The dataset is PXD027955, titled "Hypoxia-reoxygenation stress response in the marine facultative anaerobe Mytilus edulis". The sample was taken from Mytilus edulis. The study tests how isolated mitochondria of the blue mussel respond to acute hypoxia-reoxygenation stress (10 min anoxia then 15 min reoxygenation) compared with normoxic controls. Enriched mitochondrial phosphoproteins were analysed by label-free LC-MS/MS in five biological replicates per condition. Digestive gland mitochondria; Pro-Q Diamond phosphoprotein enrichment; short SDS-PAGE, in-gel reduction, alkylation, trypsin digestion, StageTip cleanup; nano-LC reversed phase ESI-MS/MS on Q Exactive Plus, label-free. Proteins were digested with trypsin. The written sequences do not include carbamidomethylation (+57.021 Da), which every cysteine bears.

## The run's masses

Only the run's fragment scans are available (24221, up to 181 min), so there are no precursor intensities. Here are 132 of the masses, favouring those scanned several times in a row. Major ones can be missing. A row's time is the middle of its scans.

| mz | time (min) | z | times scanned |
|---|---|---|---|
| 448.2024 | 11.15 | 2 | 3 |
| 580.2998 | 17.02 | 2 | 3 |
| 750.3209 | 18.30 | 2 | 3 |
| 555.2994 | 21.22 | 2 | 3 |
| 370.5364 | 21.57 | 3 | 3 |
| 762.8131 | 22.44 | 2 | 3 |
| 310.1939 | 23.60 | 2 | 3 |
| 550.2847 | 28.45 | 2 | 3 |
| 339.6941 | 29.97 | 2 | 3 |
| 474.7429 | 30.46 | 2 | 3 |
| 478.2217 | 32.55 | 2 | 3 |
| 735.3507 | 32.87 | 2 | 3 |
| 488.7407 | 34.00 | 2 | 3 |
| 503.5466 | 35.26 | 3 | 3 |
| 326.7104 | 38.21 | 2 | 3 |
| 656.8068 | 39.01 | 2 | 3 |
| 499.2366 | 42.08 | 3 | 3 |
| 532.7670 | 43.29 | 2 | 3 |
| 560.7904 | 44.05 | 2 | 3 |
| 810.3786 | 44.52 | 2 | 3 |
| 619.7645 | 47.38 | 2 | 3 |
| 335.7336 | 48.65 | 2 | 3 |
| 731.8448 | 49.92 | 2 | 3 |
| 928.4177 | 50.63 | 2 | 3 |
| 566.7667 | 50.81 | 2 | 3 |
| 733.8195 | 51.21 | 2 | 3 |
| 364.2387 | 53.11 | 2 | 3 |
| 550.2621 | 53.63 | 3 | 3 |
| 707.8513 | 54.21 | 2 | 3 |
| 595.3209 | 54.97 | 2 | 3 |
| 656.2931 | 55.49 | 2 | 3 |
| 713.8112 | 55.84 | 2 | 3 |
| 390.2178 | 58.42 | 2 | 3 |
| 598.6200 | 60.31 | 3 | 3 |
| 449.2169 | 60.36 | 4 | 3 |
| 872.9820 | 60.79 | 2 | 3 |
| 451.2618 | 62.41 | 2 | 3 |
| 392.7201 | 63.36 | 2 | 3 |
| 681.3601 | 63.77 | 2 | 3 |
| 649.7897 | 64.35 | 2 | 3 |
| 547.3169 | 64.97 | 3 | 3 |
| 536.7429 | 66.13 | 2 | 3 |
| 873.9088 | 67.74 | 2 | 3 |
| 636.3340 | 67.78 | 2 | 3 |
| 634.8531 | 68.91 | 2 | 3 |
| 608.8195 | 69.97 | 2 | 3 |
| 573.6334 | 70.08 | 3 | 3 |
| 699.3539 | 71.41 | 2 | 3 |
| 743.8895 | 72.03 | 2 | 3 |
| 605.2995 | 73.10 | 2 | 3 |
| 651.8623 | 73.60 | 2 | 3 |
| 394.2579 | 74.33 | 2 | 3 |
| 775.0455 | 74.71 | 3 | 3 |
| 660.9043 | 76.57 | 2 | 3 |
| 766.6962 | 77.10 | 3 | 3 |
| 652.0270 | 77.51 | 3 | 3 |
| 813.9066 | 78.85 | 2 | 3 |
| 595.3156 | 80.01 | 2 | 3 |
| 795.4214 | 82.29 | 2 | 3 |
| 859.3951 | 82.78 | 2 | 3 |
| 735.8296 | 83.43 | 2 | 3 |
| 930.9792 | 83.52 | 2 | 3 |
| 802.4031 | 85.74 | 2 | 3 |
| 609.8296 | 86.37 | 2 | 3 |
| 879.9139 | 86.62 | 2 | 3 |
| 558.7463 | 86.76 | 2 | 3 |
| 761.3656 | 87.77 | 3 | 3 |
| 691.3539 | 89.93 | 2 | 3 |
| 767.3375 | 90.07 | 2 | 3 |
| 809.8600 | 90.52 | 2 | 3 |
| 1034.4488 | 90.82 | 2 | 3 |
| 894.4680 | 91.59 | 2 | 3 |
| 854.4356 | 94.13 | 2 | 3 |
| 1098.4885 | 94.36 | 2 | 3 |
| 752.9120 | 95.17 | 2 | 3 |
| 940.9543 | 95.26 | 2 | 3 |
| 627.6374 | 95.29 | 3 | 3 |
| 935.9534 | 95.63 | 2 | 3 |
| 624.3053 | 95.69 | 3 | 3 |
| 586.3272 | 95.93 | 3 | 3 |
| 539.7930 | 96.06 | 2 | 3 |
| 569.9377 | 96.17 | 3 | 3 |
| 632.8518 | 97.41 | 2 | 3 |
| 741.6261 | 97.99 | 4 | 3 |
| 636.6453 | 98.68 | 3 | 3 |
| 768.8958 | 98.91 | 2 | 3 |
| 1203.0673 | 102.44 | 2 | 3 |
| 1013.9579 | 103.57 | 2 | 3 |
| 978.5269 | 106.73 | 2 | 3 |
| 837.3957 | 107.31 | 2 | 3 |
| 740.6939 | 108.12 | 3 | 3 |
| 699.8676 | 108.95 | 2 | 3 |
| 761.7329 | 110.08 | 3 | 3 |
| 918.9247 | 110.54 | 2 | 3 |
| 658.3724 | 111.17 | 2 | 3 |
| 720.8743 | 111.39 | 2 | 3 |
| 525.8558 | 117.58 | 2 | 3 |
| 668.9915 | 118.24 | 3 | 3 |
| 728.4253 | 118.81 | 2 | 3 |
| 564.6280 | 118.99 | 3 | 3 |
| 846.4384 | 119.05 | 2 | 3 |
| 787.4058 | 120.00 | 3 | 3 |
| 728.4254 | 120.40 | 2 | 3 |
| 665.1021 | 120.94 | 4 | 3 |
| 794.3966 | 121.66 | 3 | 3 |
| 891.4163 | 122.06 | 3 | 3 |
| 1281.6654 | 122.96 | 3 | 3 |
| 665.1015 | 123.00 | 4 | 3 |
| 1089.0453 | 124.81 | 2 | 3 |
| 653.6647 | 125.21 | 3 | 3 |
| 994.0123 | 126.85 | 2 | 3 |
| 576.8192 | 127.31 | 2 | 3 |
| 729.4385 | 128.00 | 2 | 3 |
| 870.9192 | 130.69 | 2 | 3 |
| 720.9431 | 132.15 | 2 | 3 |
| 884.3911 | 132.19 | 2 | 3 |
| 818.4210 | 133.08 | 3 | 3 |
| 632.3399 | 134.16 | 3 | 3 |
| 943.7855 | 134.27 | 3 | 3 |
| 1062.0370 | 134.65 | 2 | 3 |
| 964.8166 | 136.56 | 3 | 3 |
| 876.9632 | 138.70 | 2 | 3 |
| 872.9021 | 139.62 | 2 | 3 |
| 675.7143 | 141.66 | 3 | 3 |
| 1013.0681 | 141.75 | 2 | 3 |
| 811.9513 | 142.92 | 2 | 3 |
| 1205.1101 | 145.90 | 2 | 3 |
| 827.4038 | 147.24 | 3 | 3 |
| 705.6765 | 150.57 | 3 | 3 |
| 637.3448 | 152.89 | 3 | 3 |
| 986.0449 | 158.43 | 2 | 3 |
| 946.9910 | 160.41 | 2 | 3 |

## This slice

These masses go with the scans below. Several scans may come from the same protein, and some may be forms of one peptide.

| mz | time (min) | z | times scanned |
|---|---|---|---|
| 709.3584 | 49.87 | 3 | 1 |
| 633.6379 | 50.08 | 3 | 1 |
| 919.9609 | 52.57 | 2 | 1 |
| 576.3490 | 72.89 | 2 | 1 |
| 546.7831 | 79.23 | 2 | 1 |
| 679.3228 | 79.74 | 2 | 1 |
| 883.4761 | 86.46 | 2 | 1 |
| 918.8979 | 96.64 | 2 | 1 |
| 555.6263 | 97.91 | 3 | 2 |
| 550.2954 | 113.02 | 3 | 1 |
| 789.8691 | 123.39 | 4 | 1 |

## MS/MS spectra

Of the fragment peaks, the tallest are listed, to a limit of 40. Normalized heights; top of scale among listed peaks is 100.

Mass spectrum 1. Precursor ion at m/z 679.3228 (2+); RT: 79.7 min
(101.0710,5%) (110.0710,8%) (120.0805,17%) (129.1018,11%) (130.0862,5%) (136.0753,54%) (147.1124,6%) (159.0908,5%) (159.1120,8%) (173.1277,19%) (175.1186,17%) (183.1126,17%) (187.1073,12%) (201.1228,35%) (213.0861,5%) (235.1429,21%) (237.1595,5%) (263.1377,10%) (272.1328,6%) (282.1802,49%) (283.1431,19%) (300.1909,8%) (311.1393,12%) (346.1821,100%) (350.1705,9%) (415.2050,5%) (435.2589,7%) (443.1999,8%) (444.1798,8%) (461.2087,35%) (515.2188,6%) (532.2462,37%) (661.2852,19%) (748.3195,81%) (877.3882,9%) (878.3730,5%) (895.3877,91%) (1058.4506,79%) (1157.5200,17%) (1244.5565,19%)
Putative peptide: ISVYFSEAN[Deamidated]GNR
Estimated confidence: near certain, 98%
Source protein: Tubulin beta chain (MEDL_33611, A0A8S3SIJ5)
Marked peaks:
346.1821	y3
895.3877	y8
748.3195	y7
1058.4506	y9
136.0753	imm(Y)
282.1802	b3-H2O
532.2462	y5
201.1228	b2
461.2087	y4
235.1429	internal VY-CO
283.1431	internal YF-CO
661.2852	y6
1244.5565	y11
173.1277	a2
183.1126	b2-H2O
175.1186	y1
120.0805	imm(F)
1157.5200	y10
311.1393	internal YF
187.1073	internal SV
263.1377	internal VY
350.1705	internal SVY
444.1798	y4-NH3
443.1999	y4-H2O
300.1909	b3
159.1120	internal SV-CO
272.1328	y2-NH3
515.2188	y5-NH3

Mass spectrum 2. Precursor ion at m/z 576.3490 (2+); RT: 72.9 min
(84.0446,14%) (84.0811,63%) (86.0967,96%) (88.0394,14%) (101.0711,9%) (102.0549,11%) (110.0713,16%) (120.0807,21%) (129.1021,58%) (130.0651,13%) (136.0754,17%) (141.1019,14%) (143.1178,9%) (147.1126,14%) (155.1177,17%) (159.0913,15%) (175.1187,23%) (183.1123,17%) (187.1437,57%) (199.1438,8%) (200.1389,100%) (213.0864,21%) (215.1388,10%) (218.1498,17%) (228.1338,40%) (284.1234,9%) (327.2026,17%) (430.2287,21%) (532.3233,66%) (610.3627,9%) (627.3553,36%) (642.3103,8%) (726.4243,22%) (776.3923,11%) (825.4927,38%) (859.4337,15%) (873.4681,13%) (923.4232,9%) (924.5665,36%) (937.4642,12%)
Putative peptide: NIVVVPNIQR
Estimated confidence: near certain, 99%
Source protein: Flavin-containing monooxygenase (MEDL_51277, A0A8S3UDA5)
Marked peaks:
200.1389	a2
86.0967	imm(L/I)
228.1338	b2
825.4927	y7
627.3553	y5
924.5665	y8
175.1187	y1
726.4243	y6
327.2026	b3
84.0446	imm(Q-NH3)
101.0711	imm(Q)
199.1438	internal VV

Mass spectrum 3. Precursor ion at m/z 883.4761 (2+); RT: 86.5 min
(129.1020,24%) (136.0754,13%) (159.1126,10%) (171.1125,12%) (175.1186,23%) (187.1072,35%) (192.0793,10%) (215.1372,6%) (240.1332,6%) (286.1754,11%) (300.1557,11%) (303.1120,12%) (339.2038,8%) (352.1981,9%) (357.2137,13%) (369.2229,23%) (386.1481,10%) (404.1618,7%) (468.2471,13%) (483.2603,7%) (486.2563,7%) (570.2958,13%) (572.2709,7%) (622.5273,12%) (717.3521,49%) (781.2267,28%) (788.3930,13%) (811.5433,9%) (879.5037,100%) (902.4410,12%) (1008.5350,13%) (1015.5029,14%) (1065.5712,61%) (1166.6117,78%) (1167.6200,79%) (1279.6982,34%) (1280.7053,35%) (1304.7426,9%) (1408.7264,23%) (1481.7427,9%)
Putative peptide: SVVAEITGEPIVSNPPR picked at isotope +1
Estimated confidence: near certain, 99%
Source protein: Uncharacterized protein (MEDL_47413, A0A8S3TMD1)
Marked peaks:
879.5037	y8
1167.6200	y11+i
1166.6117	y11
1065.5712	y10
187.1072	b2
1280.7053	y12+i
1279.6982	y12
175.1186	y1
369.2229	y3
1408.7264	y13
1008.5350	y9
468.2471	b5-H2O
357.2137	b4
570.2958	y5
171.1125	internal VA
286.1754	b3
300.1557	internal VAE
159.1126	a2
352.1981	y3-NH3
339.2038	b4-H2O
483.2603	y4
486.2563	b5
215.1372	internal IT

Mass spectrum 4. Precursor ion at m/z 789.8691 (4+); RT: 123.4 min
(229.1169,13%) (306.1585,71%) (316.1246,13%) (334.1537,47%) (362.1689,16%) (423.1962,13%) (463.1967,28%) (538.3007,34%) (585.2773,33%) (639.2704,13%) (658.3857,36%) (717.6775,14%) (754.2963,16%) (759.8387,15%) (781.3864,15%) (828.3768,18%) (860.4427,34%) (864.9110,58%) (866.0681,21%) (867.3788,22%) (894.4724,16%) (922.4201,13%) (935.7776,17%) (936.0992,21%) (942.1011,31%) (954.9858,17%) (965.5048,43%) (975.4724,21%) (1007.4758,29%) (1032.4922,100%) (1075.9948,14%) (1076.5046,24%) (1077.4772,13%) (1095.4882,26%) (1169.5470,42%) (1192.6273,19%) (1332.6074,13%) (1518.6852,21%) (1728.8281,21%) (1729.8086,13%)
Putative peptide: FWEVISDEHGIDPIGEYHGDSDLQLER
Estimated confidence: near certain, 99%
Source protein: Tubulin beta chain (MEDL_33611, A0A8S3SIJ5)
Marked peaks:
1032.4922	y9
306.1585	a2
864.9110	y15^2
334.1537	b2
1169.5470	y10
658.3857	y5
860.4427	y7
585.2773	y10^2
1007.4758	y18^2
463.1967	b3
1076.5046	y19^2+i
1518.6852	y13
975.4724	y8
1728.8281	y15
759.8387	y13^2
1075.9948	y19^2
717.6775	y19^3
1332.6074	y11
423.1962	internal HGID
229.1169	internal EV
922.4201	y16^2

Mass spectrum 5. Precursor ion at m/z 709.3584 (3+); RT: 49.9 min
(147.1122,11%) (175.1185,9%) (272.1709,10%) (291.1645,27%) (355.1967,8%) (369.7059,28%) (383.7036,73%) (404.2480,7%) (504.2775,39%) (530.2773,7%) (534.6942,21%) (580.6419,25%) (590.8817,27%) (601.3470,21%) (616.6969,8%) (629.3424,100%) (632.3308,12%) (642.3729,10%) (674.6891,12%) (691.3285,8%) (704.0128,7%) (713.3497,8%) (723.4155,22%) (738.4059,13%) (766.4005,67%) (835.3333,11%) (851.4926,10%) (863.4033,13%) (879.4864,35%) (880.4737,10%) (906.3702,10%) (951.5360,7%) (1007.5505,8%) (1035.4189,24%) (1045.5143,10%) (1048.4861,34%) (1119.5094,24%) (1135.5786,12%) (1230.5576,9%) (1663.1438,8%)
Putative peptide: MREIVHIQAGQCGNQIGSK
Estimated confidence: near certain, 99%
Source protein: Tubulin beta chain (MEDL_33611, A0A8S3SIJ5)
Marked peaks:
629.3424	b5
383.7036	b6^2
766.4005	b6
504.2775	b8^2
879.4864	b7
1048.4861	y10
291.1645	y3
1119.5094	y11
601.3470	a5
738.4059	a6
863.4033	y8
632.3308	b11^2
147.1122	y1
851.4926	a7
1230.5576	y12-NH3
1007.5505	b8
530.2773	b4
404.2480	y4

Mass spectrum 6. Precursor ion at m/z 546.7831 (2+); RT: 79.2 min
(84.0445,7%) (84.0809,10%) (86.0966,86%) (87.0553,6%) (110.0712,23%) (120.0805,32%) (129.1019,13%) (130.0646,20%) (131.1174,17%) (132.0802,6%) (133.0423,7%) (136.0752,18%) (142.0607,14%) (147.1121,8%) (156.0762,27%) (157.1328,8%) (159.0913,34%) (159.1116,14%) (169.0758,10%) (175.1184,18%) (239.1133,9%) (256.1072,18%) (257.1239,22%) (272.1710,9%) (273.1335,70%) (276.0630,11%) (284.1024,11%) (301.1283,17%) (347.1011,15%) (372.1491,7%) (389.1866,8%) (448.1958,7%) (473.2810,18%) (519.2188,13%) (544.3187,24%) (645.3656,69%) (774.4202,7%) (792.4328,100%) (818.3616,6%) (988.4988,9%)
Putative peptide: NWFTAGQIR
Estimated confidence: near certain, 99%
Source protein: Uncharacterized protein (MEDL_47413, A0A8S3TMD1)
Marked peaks:
792.4328	y7
86.0966	imm(L/I)
273.1335	a2
645.3656	y6
159.0913	imm(W)
120.0805	imm(F)
544.3187	y5
257.1239	internal AGQ
473.2810	y4
175.1184	y1
301.1283	b2
284.1024	b2-NH3
774.4202	y7-H2O
448.1958	b3
84.0445	imm(Q-NH3)
87.0553	a1

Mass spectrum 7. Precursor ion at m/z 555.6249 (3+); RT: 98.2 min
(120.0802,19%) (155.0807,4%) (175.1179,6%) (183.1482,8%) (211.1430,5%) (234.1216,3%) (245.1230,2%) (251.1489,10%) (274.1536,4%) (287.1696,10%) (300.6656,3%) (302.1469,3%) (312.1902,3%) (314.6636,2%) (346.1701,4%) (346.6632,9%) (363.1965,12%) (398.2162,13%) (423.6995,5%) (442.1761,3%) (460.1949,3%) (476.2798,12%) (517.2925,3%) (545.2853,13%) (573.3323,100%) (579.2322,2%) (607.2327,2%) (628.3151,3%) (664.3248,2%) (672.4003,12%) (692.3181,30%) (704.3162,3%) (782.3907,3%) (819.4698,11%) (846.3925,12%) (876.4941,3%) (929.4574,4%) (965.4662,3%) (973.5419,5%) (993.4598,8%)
Putative peptide: LHFFM[Oxidation]PGFVPLTSR
Estimated confidence: near certain, 99%
Source protein: Tubulin beta chain (MEDL_33611, A0A8S3SIJ5)
Marked peaks:
573.3323	y5
692.3181	b5
120.0802	imm(F)
545.2853	b4
398.2162	b3
672.4003	y6
846.3925	b7
476.2798	y4
363.1965	y3
819.4698	y7
251.1489	b2
287.1696	y5^2
346.6632	b5^2
183.1482	internal PL-CO
993.4598	b8
175.1179	y1
423.6995	b7^2
973.5419	y9
211.1430	internal PL
929.4574	b8-CH4SO
155.0807	internal PG
346.1701	y3-NH3
302.1469	internal PGF
965.4662	a8
442.1761	internal FFM[Oxidation]
312.1902	internal PLT
782.3907	b7-CH4SO
517.2925	a4
876.4941	y8
664.3248	a5
579.2322	internal HFFM[Oxidation]
245.1230	y2-NH3

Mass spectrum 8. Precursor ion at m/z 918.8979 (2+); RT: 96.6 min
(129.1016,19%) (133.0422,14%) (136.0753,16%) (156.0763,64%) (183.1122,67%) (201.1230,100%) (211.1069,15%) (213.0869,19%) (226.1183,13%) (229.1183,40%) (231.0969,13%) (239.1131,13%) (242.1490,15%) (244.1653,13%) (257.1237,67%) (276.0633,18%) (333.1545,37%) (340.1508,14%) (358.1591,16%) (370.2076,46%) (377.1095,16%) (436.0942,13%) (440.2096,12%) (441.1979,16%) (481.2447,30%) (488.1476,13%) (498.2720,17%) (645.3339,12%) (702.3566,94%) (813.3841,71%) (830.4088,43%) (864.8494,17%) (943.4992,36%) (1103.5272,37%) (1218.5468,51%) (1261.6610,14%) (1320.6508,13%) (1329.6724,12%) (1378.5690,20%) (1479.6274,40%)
Putative peptide: EVETCDCLQGFQLTH
Estimated confidence: near certain, 99%
Source protein: Tubulin beta chain (MEDL_33611, A0A8S3SIJ5)
Marked peaks:
201.1230	a2
702.3566	y6
813.3841	y7-NH3
257.1237	y2
156.0763	y1
1218.5468	y10
370.2076	y3
830.4088	y7
229.1183	b2
1479.6274	y12
1103.5272	y9
333.1545	internal QGF
943.4992	y8
481.2447	y4-NH3
1378.5690	y11
213.0869	internal ET-H2O
276.0633	internal CD
498.2720	y4
358.1591	b3
441.1979	b4-H2O
377.1095	internal TCD
242.1490	internal LQ
211.1069	b2-H2O
340.1508	b3-H2O
133.0422	imm(C(cam))
239.1131	y2-H2O
231.0969	internal ET
436.0942	internal CDC
645.3339	y5

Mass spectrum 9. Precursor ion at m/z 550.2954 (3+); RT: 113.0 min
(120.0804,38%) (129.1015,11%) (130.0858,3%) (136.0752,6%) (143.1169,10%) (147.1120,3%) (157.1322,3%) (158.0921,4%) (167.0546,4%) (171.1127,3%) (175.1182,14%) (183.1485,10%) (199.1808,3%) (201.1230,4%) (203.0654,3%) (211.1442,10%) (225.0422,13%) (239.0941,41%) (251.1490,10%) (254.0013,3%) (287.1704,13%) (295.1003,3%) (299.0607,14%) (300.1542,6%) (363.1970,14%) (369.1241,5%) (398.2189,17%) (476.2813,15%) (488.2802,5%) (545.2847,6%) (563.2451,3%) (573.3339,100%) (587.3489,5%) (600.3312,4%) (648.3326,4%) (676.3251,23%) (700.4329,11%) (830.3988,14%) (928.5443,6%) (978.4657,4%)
Against scan 7, this peptide measures about 15.99 Da lighter. The peaks in common include scan 7's b2, b3, b4, y1, y3, y4, y5 and y5^2. Shifted by that mass: scan 7's b5 to 676.3251, b7 to 830.3988.
Putative peptide: LHFFMPGFVPLTSR
Estimated confidence: near certain, 99%
Source protein: Tubulin beta chain (MEDL_33611, A0A8S3SIJ5)
Marked peaks:
573.3339	y5
120.0804	imm(F)
676.3251	b5
398.2189	b3
476.2813	y4
175.1182	y1
363.1970	y3
830.3988	b7
287.1704	y5^2
251.1490	b2
183.1485	internal PL-CO
211.1442	internal PL
545.2847	b4
648.3326	a5
158.0921	y1-NH3
563.2451	internal HFFM

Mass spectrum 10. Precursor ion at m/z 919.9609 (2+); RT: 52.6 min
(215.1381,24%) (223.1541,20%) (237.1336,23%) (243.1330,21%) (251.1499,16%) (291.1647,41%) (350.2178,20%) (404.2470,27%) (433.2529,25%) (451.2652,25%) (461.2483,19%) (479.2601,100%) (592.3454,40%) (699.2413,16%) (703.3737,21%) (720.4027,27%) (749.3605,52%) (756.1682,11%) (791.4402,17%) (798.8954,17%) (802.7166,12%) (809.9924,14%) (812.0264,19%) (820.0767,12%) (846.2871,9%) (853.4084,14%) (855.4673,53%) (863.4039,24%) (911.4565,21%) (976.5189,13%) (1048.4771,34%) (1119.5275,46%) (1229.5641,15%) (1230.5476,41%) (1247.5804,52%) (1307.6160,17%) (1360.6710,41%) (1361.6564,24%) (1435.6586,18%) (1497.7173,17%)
Against scan 5, the neutral mass is about 287.15 Da lighter. Recurring here: scan 5's y3, y4, y8, y10 and y11. Shifted by that mass: scan 5's b4 to 243.1330 (b2 here), b6 to 479.2601 (b4 here), b7 to 592.3454 (b5 here), b8 to 720.4027 (b6 here).
Putative peptide: EIVHIQAGQCGNQIGSK
Estimated confidence: near certain, 99%
Source protein: Tubulin beta chain (MEDL_33611, A0A8S3SIJ5)
Marked peaks:
479.2601	b4
1247.5804	y12
749.3605	y14^2
1119.5275	y11
1230.5476	y12-NH3
291.1647	y3
1360.6710	y13
592.3454	b5
1048.4771	y10
720.4027	b6
404.2470	y4
451.2652	a4
863.4039	y8
215.1381	a2
237.1336	internal VH
243.1330	b2
911.4565	p-NH3^2
703.3737	y7
223.1541	internal HI-CO
350.2178	internal IVH
461.2483	b4-H2O
1435.6586	b13
791.4402	b7
1307.6160	b12
1497.7173	y14
798.8954	y15^2
251.1499	internal HI
1229.5641	y12-H2O
976.5189	b9

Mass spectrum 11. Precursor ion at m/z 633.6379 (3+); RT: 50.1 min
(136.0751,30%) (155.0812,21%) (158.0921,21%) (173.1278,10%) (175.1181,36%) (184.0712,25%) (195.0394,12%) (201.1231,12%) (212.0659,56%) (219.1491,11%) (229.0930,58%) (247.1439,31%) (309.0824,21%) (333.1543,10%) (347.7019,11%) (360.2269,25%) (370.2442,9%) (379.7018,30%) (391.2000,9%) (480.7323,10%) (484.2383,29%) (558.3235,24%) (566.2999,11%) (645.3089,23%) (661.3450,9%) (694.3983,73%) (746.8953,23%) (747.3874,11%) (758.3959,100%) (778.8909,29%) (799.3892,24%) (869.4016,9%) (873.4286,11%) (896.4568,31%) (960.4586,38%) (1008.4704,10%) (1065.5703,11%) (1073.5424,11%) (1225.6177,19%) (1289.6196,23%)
Putative peptide: NNNPGITDLSDPNRPM[Oxidation]K
Estimated confidence: near certain, 99%
Source protein: Mitochondria-eating protein (MEDL_28628, A0A8S3S2N4)
Marked peaks:
758.3959	y6
694.3983	y6-CH4SO
229.0930	b2
212.0659	b2-NH3
960.4586	y8
896.4568	y8-CH4SO
379.7018	y6^2
484.2383	internal PGITD
778.8909	y14^2
746.8953	y14-CH4SO^2
1289.6196	y11
645.3089	y11^2
155.0812	internal PG
1225.6177	y11-CH4SO
201.1231	internal LS
1073.5424	y9
873.4286	y7
347.7019	y6-CH4SO^2
173.1278	internal LS-CO
1008.4704	b10-H2O
480.7323	y8^2
391.2000	y3
661.3450	y5

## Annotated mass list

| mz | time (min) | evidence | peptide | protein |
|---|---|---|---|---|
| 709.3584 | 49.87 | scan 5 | MREIVHIQAGQCGNQIGSK | Tubulin beta chain (A0A8S3SIJ5) |
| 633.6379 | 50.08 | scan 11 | NNNPGITDLSDPNRPM[Oxidation]K | Mitochondria-eating protein (A0A8S3S2N4) |
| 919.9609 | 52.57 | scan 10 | EIVHIQAGQCGNQIGSK | Tubulin beta chain (A0A8S3SIJ5) |
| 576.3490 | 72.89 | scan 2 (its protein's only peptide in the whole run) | NIVVVPNIQR | Flavin-containing monooxygenase (A0A8S3UDA5) (rests on one peptide) |
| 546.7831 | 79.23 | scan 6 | NWFTAGQIR | Uncharacterized protein (A0A8S3TMD1) |
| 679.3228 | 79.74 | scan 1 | ISVYFSEAN[Deamidated]GNR | Tubulin beta chain (A0A8S3SIJ5) |
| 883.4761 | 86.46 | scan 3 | SVVAEITGEPIVSNPPR picked at isotope +1 | Uncharacterized protein (A0A8S3TMD1) |
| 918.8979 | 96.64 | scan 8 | EVETCDCLQGFQLTH | Tubulin beta chain (A0A8S3SIJ5) |
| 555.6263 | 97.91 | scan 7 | LHFFM[Oxidation]PGFVPLTSR | Tubulin beta chain (A0A8S3SIJ5) |
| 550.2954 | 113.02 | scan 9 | LHFFMPGFVPLTSR | Tubulin beta chain (A0A8S3SIJ5) |
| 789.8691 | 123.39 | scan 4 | FWEVISDEHGIDPIGEYHGDSDLQLER | Tubulin beta chain (A0A8S3SIJ5) |

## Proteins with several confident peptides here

- Scans 1, 4, 5, 7, 8, 9 and 10: 6 peptides of Tubulin beta chain (MEDL_33611, A0A8S3SIJ5). These scans cover residues 1-58, 123-137 and 263-276 of its 446 residues.
- Scans 3 and 6: 2 peptides of Uncharacterized protein (MEDL_47413, A0A8S3TMD1). These scans cover residues 200-216 and 235-243 of its 706 residues.